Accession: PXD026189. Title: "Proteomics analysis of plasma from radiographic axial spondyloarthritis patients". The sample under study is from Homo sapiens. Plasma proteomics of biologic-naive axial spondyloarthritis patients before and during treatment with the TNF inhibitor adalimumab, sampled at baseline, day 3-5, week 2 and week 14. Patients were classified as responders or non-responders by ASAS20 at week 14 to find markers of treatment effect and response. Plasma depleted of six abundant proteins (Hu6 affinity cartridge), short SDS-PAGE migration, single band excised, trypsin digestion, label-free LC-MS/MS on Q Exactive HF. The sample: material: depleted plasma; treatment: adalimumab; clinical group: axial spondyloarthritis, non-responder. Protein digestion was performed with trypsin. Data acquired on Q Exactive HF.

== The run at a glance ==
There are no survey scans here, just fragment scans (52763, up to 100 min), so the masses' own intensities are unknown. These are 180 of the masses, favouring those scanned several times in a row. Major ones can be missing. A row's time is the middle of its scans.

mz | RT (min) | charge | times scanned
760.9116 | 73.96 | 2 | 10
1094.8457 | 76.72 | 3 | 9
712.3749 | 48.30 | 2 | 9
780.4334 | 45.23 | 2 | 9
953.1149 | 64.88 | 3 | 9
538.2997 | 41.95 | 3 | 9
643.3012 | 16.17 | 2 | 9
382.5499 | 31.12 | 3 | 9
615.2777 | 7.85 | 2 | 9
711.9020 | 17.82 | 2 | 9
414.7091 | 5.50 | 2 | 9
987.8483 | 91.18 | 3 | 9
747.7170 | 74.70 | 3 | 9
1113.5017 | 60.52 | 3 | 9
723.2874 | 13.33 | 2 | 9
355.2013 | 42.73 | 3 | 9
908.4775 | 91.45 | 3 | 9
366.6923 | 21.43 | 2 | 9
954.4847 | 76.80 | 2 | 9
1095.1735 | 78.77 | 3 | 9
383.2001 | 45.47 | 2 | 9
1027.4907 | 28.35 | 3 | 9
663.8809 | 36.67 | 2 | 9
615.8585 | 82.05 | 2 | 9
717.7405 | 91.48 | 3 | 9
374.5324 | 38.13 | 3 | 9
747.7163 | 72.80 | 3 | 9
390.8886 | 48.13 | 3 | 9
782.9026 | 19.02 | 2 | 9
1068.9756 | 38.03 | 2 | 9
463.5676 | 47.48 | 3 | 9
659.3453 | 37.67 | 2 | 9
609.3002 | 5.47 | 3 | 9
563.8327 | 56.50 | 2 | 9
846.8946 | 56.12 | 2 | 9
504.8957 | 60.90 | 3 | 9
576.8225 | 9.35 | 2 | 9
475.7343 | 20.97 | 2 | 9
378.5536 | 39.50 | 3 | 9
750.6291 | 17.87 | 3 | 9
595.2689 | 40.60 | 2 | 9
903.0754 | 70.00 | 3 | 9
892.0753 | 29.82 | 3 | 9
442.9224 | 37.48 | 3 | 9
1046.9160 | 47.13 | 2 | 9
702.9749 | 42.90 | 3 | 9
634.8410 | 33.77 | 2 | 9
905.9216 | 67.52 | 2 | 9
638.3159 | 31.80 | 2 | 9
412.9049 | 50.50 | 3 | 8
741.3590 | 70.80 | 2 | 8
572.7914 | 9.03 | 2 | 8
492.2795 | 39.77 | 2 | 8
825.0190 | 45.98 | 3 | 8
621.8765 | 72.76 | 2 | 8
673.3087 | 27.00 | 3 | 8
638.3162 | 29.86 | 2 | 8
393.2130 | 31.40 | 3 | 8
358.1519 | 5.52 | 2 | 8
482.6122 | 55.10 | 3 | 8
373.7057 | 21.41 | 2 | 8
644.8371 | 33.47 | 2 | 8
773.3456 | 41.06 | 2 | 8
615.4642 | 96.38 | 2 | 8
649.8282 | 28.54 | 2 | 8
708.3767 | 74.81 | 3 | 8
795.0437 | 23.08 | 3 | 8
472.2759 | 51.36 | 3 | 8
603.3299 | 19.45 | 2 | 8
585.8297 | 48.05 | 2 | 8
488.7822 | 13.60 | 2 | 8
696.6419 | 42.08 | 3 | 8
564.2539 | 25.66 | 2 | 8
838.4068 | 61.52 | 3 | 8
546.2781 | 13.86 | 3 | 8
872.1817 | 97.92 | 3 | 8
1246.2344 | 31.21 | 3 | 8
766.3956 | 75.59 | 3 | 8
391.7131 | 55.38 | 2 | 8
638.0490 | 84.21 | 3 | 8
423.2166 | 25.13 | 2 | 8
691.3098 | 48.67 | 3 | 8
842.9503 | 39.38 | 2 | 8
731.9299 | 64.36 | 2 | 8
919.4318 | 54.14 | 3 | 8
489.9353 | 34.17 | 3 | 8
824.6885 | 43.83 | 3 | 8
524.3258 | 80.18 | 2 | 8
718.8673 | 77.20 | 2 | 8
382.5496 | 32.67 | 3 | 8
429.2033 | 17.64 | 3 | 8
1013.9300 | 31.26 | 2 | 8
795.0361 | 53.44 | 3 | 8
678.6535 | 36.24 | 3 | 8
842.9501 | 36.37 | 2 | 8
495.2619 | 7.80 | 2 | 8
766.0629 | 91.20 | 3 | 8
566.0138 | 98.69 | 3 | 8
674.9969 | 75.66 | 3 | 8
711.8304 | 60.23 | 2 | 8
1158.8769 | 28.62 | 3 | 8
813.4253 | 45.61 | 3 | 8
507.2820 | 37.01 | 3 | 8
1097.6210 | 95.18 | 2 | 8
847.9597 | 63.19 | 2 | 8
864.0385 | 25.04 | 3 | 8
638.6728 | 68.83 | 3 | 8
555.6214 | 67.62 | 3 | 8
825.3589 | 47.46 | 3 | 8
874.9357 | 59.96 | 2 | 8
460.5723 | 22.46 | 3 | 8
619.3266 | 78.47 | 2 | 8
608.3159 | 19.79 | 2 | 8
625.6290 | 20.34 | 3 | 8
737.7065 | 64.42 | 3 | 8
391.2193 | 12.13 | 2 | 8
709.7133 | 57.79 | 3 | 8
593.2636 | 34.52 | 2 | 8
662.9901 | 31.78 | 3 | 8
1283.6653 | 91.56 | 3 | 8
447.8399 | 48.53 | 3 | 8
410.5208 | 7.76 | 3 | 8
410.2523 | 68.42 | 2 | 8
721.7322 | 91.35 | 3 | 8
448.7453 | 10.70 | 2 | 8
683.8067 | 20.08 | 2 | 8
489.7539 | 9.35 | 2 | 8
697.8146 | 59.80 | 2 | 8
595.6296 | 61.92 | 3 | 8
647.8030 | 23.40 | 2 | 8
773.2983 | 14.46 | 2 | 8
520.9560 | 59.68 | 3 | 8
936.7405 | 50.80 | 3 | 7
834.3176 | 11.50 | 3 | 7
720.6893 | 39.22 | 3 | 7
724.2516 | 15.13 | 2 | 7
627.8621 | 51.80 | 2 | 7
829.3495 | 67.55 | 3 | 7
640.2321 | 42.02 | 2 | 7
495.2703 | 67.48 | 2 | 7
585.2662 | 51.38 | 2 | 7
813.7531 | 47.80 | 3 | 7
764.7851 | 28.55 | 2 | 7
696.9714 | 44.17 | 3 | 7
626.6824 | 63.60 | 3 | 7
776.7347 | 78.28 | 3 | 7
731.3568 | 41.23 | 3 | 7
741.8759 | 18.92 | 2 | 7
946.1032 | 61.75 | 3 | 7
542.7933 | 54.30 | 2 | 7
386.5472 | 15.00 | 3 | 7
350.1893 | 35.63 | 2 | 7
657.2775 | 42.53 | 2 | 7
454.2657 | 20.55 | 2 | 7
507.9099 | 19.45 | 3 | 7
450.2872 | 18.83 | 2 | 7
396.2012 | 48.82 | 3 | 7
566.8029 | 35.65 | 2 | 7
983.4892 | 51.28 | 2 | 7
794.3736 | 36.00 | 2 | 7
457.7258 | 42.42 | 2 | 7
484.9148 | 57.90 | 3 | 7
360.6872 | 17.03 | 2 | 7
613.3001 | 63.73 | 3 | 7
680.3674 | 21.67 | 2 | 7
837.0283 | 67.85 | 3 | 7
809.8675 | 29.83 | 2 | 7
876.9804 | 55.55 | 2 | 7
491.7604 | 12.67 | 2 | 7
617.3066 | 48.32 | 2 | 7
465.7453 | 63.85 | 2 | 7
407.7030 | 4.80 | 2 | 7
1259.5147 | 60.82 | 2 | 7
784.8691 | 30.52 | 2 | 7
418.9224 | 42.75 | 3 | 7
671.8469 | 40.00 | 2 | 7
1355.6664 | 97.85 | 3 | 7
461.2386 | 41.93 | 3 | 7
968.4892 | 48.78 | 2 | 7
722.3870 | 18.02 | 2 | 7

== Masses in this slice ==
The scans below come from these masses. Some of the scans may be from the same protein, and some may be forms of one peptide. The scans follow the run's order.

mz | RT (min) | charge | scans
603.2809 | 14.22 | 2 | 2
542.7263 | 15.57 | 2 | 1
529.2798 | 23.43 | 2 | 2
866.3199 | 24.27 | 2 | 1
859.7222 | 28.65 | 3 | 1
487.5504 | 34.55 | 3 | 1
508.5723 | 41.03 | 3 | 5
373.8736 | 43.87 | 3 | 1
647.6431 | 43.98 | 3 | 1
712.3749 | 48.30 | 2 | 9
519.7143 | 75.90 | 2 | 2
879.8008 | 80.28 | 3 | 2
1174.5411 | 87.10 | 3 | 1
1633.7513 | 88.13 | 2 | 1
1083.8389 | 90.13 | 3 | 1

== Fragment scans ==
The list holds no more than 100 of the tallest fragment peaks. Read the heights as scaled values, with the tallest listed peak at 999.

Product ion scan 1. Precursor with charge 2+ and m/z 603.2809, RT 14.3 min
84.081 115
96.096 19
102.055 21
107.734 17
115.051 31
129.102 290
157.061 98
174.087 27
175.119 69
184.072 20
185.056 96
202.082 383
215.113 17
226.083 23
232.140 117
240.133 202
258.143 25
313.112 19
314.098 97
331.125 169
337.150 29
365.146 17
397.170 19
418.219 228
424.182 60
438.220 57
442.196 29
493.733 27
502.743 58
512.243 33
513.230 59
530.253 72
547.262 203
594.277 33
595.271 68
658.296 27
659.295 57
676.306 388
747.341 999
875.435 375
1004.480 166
Shortlist:
* SNEKAEEWGR 99%
Fragment matches: 84.081 imm(K-NH3) | 102.055 imm(E) | 174.087 a2 | 175.119 y1 | 184.072 b2-H2O | 185.056 b2-NH3 | 202.082 b2 | 215.113 y2-NH3 | 232.140 y2 | 240.133 int EK-H2O | 258.143 int EK | 313.112 b3-H2O | 314.098 b3-NH3 | 331.125 b3 | 418.219 y3 | 438.220 y7++ | 442.196 b4-NH3 | 493.733 y8-H2O++ | 502.743 y8++ | 512.243 b5-H2O | 513.230 b5-NH3 | 530.253 b5 | 547.262 y4 | 594.277 precursor-H2O++ | 658.296 y5-H2O | 659.295 b6 | 676.306 y5 | 747.341 y6 | 875.435 y7 | 1004.480 y8

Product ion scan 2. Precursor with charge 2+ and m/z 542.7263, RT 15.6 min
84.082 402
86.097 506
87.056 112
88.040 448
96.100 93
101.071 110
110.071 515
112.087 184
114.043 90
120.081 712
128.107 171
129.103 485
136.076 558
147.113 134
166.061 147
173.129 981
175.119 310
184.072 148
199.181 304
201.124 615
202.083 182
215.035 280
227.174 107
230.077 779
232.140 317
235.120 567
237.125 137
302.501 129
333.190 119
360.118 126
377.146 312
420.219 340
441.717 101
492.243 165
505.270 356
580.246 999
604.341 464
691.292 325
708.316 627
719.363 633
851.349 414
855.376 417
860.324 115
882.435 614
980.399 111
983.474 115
Shortlist:
* NDFQC[Carbamidomethyl]STGR 99%
Fragment matches: 87.056 a1 | 88.040 imm(D) | 101.071 imm(Q) | 112.087 imm(R-NH3) | 120.081 imm(F) | 175.119 y1 | 202.083 a2 | 230.077 b2 | 232.140 y2 | 333.190 y3 | 360.118 b3-NH3 | 377.146 b3 | 420.219 y4 | 580.246 y5 | 855.376 y7

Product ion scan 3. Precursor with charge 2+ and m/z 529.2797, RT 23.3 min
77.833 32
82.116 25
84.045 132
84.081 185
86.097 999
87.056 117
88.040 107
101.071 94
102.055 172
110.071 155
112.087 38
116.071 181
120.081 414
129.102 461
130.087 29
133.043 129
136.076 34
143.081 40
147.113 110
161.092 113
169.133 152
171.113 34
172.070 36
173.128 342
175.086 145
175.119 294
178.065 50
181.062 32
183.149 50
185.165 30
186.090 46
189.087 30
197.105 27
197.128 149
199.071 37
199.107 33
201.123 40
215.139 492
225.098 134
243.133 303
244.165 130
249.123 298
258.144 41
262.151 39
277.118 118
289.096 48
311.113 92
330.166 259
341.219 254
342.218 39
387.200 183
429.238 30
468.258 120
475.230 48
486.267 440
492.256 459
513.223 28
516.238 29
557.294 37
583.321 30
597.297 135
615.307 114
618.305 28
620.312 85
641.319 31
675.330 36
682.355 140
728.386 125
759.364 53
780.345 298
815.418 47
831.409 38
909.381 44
Shortlist:
* TVELDVADVP 60%
* anything else 40%
Fragment matches: 84.045 imm(E-H2O) | 86.097 imm(L/I) | 88.040 imm(D) | 102.055 imm(E) | 116.071 y1 | 173.128 a2 | 197.128 y2-H2O | 201.123 b2 | 215.139 y2 | 330.166 b3 | 728.386 b7

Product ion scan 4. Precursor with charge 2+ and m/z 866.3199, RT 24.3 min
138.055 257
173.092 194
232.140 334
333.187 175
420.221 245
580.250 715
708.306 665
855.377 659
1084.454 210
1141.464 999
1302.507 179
Compared with scan 2, the neutral mass is about 647.19 Da heavier. Shared peaks include that scan's y2, y3, y4, y5 and y7.
Shortlist:
* AEDDC[Carbamidomethyl]GNDFQC[Carbamidomethyl]STGR 99%
Fragment matches: 173.092 a2 | 232.140 y2 | 333.187 y3 | 420.221 y4 | 580.250 y5 | 708.306 y6 | 855.377 y7 | 1084.454 y9 | 1141.464 y10

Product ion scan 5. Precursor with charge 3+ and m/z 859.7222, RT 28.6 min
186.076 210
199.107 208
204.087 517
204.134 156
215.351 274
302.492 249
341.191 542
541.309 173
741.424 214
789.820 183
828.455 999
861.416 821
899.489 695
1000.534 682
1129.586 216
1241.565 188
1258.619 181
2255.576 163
Shortlist:
* PTETNKAEQC[Carbamidomethyl]C[Carbamidomethyl]EETASSISLHGK 90%
Fragment matches: 199.107 b2 | 204.134 y2 | 341.191 y3 | 541.309 y5 | 741.424 y7 | 828.455 y8 | 899.489 y9 | 1000.534 y10 | 1129.586 y11 | 1258.619 y12

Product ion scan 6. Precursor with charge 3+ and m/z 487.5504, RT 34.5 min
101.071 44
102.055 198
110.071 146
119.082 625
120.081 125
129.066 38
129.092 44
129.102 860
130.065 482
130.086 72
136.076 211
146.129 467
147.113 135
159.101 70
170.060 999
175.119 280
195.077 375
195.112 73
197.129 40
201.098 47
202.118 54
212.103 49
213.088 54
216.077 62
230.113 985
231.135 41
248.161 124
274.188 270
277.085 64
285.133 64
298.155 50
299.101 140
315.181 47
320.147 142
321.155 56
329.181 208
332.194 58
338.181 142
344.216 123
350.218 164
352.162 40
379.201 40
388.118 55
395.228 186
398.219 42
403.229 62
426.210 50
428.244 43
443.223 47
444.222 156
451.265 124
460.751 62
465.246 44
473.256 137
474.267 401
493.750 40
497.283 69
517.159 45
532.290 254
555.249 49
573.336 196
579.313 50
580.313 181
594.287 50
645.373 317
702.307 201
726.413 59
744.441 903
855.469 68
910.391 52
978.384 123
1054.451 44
Shortlist:
* TQVVDC[Carbamidomethyl]GEYTC[Carbamidomethyl]K via the M+1 peak 45%
* anything else 55%
Fragment matches: 101.071 imm(Q) | 102.055 imm(E) | 129.102 y1-H2O | 130.086 y1-NH3 | 136.076 imm(Y) | 147.113 y1 | 202.118 a2 | 212.103 b2-H2O | 213.088 b2-NH3 | 230.113 b2 | 329.181 b3 | 428.244 b4

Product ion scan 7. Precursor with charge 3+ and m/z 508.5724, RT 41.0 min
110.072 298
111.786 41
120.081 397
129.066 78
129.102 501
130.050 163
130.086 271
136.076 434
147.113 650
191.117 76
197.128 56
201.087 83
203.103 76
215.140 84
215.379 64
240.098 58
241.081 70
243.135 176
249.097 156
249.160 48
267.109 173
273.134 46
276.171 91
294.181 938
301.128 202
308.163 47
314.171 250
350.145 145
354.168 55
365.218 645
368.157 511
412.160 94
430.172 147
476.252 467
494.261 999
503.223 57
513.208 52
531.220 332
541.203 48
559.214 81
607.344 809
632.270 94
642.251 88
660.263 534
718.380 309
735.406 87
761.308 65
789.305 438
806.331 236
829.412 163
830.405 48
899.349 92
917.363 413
Shortlist:
* TEHYEEQIEAFK 99%
Fragment matches: 110.072 imm(H) | 120.081 imm(F) | 129.102 y1-H2O | 130.086 y1-NH3 | 136.076 imm(Y) | 147.113 y1 | 201.087 int EA | 203.103 a2 | 215.140 int IE-CO | 243.135 int IE | 249.097 int EH-H2O | 267.109 int EH | 273.134 int HY-CO | 276.171 y2-H2O | 294.181 y2 | 301.128 int HY | 314.171 int IEA | 350.145 b3-H2O | 365.218 y3 | 368.157 b3 | 412.160 int EHY-H2O | 430.172 int EHY | 476.252 y4-H2O | 494.261 y4 | 503.223 a4 | 513.208 b4-H2O | 531.220 b4 | 559.214 int EHYE | 607.344 y5 | 632.270 a5 | 642.251 b5-H2O | 660.263 b5 | 718.380 y6-NH3 | 735.406 y6 | 761.308 a6 | 789.305 b6 | 899.349 b7-H2O | 917.363 b7

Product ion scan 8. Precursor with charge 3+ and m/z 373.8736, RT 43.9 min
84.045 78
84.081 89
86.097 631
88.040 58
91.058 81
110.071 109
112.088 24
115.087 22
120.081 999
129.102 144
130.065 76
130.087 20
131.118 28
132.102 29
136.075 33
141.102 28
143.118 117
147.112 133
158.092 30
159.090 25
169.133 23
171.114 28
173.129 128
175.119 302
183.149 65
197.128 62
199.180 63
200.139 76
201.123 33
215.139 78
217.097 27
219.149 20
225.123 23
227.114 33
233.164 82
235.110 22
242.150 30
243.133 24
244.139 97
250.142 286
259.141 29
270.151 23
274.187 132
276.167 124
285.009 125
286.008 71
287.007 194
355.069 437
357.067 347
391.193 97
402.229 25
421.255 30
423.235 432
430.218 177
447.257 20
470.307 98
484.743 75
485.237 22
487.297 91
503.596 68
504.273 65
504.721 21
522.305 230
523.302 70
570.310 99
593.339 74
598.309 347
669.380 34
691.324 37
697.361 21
Shortlist:
* SRWPAVFTR 99%
Fragment matches: 112.088 imm(R-NH3) | 120.081 imm(F) | 158.092 y1-NH3 | 159.090 imm(W) | 175.119 y1 | 227.114 b2-NH3 | 244.139 b2 | 259.141 y2-NH3 | 276.167 y2 | 402.229 a3 | 423.235 y3 | 430.218 b3 | 522.305 y4 | 570.310 a5 | 593.339 y5 | 598.309 b5

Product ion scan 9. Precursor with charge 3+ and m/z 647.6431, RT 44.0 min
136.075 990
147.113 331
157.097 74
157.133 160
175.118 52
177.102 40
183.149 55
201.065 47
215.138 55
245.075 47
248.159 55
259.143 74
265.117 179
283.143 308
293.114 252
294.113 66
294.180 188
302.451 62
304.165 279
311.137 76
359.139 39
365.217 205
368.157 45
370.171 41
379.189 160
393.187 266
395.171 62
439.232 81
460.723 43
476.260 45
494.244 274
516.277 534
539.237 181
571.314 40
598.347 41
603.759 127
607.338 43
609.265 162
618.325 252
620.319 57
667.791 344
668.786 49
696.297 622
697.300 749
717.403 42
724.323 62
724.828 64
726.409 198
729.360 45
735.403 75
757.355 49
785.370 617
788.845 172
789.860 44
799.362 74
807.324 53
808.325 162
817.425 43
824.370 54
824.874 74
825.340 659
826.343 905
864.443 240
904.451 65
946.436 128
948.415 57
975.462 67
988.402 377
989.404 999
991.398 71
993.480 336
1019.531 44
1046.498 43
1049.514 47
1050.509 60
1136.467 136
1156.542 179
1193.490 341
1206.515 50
Relative to scan 7, the neutral mass is about 417.21 Da heavier. Shared peaks include scan 7's y1, y2, y3, y5 and y6. Shifted by that mass: scan 7's b3 to 785.370 (b6 here), b4 to 948.415 (b7 here), b6 to 1206.515 (b9 here).
Shortlist:
* NFRTEHYEEQIEAFK 99%
Fragment matches: 136.075 imm(Y) | 147.113 y1 | 294.180 y2 | 365.217 y3 | 368.157 int TEH | 393.187 b6++ | 539.237 b8++ | 603.759 b9++ | 607.338 y5 | 667.791 b10++ | 717.403 y6-H2O | 724.323 b11++ | 724.828 b11++ 13C | 735.403 y6 | 785.370 b6 | 788.845 b12++ | 824.370 b13++ | 824.874 b13++ 13C | 864.443 y7 | 948.415 b7 | 975.462 y8-H2O | 993.480 y8 | 1156.542 y9 | 1206.515 b9

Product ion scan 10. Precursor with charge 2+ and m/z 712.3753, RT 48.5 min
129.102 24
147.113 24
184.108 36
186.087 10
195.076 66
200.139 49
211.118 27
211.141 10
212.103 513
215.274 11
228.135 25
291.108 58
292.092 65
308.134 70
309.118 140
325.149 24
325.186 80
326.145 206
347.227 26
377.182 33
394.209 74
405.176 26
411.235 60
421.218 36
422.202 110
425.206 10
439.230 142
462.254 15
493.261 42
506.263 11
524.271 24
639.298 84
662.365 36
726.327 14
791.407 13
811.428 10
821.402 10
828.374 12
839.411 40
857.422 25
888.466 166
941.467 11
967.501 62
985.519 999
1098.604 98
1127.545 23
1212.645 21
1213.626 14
Shortlist:
* NPNLPPETVDSLK 99%
Fragment matches: 129.102 y1-H2O | 147.113 y1 | 184.108 a2 | 195.076 b2-NH3 | 200.139 int NL-CO | 212.103 b2 | 228.135 int NL | 308.134 b3-H2O | 309.118 b3-NH3 | 325.186 int PNL | 326.145 b3 | 347.227 y3 | 411.235 a4 | 421.218 b4-H2O | 422.202 b4-NH3 | 425.206 int PPET | 439.230 b4 | 462.254 y4 | 493.261 y9++ | 524.271 int PPETV | 639.298 int PPETVD | 662.365 y6 | 791.407 y7 | 888.466 y8 | 967.501 y9-H2O | 985.519 y9 | 1098.604 y10 | 1212.645 y11

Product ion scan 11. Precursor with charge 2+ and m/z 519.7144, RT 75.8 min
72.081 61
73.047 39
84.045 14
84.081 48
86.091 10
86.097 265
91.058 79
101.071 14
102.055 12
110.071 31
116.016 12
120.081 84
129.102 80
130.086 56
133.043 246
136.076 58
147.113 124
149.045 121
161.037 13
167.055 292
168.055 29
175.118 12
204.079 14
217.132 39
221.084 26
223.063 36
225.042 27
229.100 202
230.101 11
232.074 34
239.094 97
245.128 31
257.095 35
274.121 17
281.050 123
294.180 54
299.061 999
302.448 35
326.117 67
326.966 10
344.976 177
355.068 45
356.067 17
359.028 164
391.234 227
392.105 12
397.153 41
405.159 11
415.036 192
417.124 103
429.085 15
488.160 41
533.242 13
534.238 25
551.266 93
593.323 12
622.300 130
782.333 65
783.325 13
Shortlist:
* C[Pyro-carbamidomethyl]LC[Carbamidomethyl]AC[Carbamidomethyl]PFK 75%
* anything else 25%
Fragment matches: 84.081 imm(K-NH3) | 86.097 imm(L/I) | 116.016 a1 | 120.081 imm(F) | 129.102 y1-H2O | 130.086 y1-NH3 | 133.043 imm(C(cam)) | 147.113 y1 | 229.100 a2 | 230.101 a2 13C | 257.095 b2 | 294.180 y2 | 391.234 y3 | 392.105 int C[Carbamidomethyl]AC[Carbamidomethyl] | 405.159 int C[Carbamidomethyl]PF | 417.124 b3 | 488.160 b4 | 534.238 y4-NH3 | 551.266 y4 | 622.300 y5 | 782.333 y6

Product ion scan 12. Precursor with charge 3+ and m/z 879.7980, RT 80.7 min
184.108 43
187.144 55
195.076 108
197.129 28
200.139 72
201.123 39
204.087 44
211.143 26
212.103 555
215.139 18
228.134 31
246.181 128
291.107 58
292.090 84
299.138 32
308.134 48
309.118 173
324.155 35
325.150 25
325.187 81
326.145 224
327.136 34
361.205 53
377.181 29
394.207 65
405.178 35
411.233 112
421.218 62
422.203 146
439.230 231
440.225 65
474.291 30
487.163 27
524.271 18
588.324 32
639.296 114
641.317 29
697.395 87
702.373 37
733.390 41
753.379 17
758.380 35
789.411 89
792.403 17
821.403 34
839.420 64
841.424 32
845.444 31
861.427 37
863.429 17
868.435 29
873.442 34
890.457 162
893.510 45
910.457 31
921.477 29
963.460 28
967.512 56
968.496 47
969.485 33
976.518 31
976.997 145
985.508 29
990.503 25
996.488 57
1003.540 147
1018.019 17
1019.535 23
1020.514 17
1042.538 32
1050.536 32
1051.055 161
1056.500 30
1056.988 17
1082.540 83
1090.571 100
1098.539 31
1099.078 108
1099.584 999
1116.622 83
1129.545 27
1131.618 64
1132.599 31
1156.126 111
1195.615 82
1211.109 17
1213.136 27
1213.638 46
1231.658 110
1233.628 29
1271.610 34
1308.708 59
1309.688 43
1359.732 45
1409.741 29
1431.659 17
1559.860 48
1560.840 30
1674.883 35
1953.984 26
Shortlist:
* NPNLPPETVDSLKN[Deamidated]ILTSNNIDVK via the M+1 peak 90%
Fragment matches: 184.108 a2 | 187.144 int LT-CO | 195.076 b2-NH3 | 197.129 int LT-H2O | 200.139 int NL-CO | 201.123 int TV | 211.143 int LP | 212.103 b2 | 215.139 int LT | 228.134 int NL | 246.181 y2 | 308.134 b3-H2O | 309.118 b3-NH3 | 324.155 int PPE | 325.187 int PNL | 326.145 b3 | 361.205 y3 | 411.233 a4 | 421.218 b4-H2O | 422.203 b4-NH3 | 439.230 b4 | 474.291 y4 | 524.271 int PPETV | 588.324 y5 | 639.296 int PPETVD | 702.373 y6 | 789.411 y7 | 863.429 b8 | 873.442 y8-NH3 | 890.457 y8 | 1003.540 y9 | 1042.538 y19-NH3++ | 1051.055 y19++ | 1090.571 y20-H2O++ | 1099.584 y20++ | 1116.622 y10 | 1156.126 y21++ | 1213.136 y22++ | 1213.638 y11-H2O | 1231.658 y11 | 1359.732 y12 | 1559.860 y14 | 1674.883 y15

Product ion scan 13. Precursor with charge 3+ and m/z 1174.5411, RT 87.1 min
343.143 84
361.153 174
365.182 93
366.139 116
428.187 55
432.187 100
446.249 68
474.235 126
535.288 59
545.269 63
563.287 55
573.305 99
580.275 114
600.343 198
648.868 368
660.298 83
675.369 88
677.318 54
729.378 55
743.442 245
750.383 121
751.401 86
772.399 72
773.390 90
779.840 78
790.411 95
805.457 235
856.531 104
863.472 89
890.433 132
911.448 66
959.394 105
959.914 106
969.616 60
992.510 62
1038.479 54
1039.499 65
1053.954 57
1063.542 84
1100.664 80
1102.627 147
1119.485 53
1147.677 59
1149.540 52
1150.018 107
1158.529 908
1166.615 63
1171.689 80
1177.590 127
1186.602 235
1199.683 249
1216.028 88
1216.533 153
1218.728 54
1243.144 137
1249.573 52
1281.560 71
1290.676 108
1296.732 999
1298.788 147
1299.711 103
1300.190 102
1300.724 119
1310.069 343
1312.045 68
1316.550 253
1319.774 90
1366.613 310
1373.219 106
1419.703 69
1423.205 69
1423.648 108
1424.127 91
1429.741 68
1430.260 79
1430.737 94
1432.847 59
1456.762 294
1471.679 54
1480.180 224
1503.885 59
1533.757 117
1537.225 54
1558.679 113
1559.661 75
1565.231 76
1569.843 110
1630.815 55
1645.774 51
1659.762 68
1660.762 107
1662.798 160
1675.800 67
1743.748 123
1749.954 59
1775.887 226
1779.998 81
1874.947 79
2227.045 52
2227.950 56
Shortlist:
* TAGYGINILGMDPLSTPFDNEFYN[Deamidated]GLC[Carbamidomethyl]NRDR 80%
* TAGYGINILGMDPLSTPFDN[Deamidated]EFYNGLC[Carbamidomethyl]NRDR 5%
* anything else 15%
These differ only in where the modification sits.
Fragment matches, assuming the first: 432.187 b5-H2O | 446.249 y3 | 535.288 a6 | 545.269 b6-H2O | 563.287 b6 | 660.298 b7-NH3 | 677.318 b7 | 772.399 b8-H2O | 773.390 b8-NH3 | 779.840 y12++ | 790.411 b8 | 890.433 y7 | 1150.018 y19-NH3++ | 1158.529 y19++ | 1216.028 y20++ | 1216.533 y20++ 13C | 1281.560 y21++ | 1310.069 y22++ | 1366.613 y23++ | 1471.679 y25-NH3++ | 1480.180 y25++ | 1558.679 y12 | 1565.231 y27++

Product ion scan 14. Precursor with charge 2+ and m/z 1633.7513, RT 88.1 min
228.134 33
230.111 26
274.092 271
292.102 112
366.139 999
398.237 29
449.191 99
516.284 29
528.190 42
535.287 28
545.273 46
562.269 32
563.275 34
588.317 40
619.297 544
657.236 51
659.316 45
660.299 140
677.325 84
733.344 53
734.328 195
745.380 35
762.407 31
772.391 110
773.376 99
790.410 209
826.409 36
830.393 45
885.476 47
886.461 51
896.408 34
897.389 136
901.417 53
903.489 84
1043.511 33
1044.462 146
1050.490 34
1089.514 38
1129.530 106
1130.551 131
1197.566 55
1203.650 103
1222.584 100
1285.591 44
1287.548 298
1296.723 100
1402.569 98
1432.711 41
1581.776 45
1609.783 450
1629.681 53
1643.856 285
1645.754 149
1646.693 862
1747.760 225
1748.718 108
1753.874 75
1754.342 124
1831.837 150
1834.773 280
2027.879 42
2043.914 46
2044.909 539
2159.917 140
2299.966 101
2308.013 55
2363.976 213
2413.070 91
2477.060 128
Shortlist:
* TAGYGINILGM[Oxidation]DPLSTPFDNEFYN[Deamidated]GLC[Carbamidomethyl]NR 99%
Fragment matches: 228.134 int IN | 230.111 b3 | 398.237 int GINI | 449.191 y3 | 535.287 a6 | 545.273 b6-H2O | 562.269 y4 | 563.275 b6 | 619.297 y5 | 659.316 b7-H2O | 660.299 b7-NH3 | 677.325 b7 | 734.328 y6 | 772.391 b8-H2O | 773.376 b8-NH3 | 790.410 b8 | 885.476 b9-H2O | 886.461 b9-NH3 | 897.389 y7 | 903.489 b9 | 1044.462 y8 | 1222.584 b12 | 1287.548 y10 | 1402.569 y11 | 1432.711 b14 | 1629.681 y13-NH3 | 1646.693 y13 | 1747.760 y14 | 1834.773 y15 | 2027.879 y17-NH3 | 2044.909 y17 | 2159.917 y18 | 2363.976 y20 | 2413.070 y21-CH4SO | 2477.060 y21

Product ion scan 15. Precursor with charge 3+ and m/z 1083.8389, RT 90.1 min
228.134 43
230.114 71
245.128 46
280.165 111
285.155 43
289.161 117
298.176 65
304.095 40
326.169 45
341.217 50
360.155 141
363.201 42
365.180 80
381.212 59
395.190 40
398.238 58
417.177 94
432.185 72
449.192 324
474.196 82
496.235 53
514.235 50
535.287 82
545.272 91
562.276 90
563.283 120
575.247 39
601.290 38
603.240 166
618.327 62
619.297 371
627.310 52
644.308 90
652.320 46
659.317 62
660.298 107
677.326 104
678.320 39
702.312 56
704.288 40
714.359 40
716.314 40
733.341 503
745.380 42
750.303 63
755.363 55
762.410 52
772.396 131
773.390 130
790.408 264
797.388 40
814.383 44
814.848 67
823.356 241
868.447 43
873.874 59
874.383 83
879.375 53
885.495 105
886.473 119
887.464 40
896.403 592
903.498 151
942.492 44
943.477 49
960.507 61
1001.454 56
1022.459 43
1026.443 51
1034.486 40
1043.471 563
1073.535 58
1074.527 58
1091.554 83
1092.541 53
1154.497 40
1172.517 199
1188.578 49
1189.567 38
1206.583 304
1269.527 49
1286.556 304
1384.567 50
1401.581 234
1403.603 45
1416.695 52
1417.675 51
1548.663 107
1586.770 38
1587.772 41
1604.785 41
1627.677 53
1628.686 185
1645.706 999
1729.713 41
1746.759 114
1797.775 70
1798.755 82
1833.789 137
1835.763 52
Relative to scan 14, the neutral mass is about 16.99 Da lighter. Recurring here: scan 14's b3, b6, b7, b8, b9, y3, y4 and y5.
Shortlist:
* TAGYGINILGMDPLSTPFDNEFYNGLC[Carbamidomethyl]NR 99%
Fragment matches: 228.134 int IN | 230.114 b3 | 245.128 int PF | 280.165 int PLS-H2O | 285.155 int GIN | 289.161 y2 | 298.176 int PLS | 304.095 int GMD | 326.169 int DPL | 341.217 int INI | 360.155 int PFD | 398.238 int GINI | 417.177 int LGMD | 432.185 b5-H2O | 449.192 y3 | 474.196 int PFDN | 535.287 a6 | 545.272 b6-H2O | 562.276 y4 | 563.283 b6 | 603.240 int PFDNE | 619.297 y5 | 659.317 b7-H2O | 660.298 b7-NH3 | 677.326 b7 | 716.314 y6-NH3 | 733.341 y6 | 762.410 a8 | 772.396 b8-H2O | 773.390 b8-NH3 | 790.408 b8 | 814.848 y13-NH3++ | 823.356 y13++ | 873.874 y14++ | 874.383 y14++ 13C | 879.375 y7-NH3 | 886.473 b9-NH3 | 896.403 y7 | 903.498 b9 | 960.507 b10 | 1022.459 y17++ | 1026.443 y8-NH3 | 1043.471 y8 | 1073.535 b11-H2O | 1074.527 b11-NH3 | 1091.554 b11 | 1154.497 y9-H2O | 1172.517 y9 | 1188.578 b12-H2O | 1189.567 b12-NH3 | 1206.583 b12 | 1269.527 y10-NH3 | 1286.556 y10 | 1384.567 y11-NH3 | 1401.581 y11 | 1548.663 y12 | 1586.770 b16-H2O | 1587.772 b16-NH3 | 1604.785 b16 | 1627.677 y13-H2O | 1628.686 y13-NH3 | 1645.706 y13 | 1729.713 y14-NH3 | 1746.759 y14 | 1833.789 y15

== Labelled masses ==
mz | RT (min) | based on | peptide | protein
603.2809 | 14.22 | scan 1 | SNEKAEEWGR | SAA4
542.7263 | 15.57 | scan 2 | NDFQC[Carbamidomethyl]STGR | C9
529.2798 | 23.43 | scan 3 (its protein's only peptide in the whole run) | TVELDVADVP (uncertain) | TTN, if the peptide is right (rests on one peptide)
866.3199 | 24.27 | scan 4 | AEDDC[Carbamidomethyl]GNDFQC[Carbamidomethyl]STGR | C9
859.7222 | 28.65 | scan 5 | PTETNKAEQC[Carbamidomethyl]C[Carbamidomethyl]EETASSISLHGK | C9
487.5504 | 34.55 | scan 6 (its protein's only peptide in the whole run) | TQVVDC[Carbamidomethyl]GEYTC[Carbamidomethyl]K via the M+1 peak (only a guess) | TTN, if the peptide is right (rests on one peptide)
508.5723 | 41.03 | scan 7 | TEHYEEQIEAFK | C9
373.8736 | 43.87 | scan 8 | SRWPAVFTR | MST1 (or a close relative)
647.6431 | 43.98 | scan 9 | NFRTEHYEEQIEAFK | C9
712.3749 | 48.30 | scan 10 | NPNLPPETVDSLK | APOD
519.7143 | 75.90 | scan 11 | C[Pyro-carbamidomethyl]LC[Carbamidomethyl]AC[Carbamidomethyl]PFK (uncertain) | C9, if the peptide is right
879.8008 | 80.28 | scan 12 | NPNLPPETVDSLKN[Deamidated]ILTSNNIDVK via the M+1 peak | APOD
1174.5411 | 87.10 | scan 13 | TAGYGINILGMDPLSTPFDNEFYN[Deamidated]GLC[Carbamidomethyl]NRDR (site uncertain) | C9
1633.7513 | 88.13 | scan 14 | TAGYGINILGM[Oxidation]DPLSTPFDNEFYN[Deamidated]GLC[Carbamidomethyl]NR | C9
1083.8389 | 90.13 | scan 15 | TAGYGINILGMDPLSTPFDNEFYNGLC[Carbamidomethyl]NR | C9

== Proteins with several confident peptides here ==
- Scans 2, 4, 5, 7, 9, 13, 14 and 15: 7 peptides of Complement component C9 (C9, P02748). These scans cover residues 97-111, 155-185, 211-225 and 245-267 of its 559 residues. Scan 11 may belong here too.
- Scans 10 and 12: 2 peptides of Apolipoprotein D (APOD, P05090). These scans cover residues 152-175 of its 189 residues.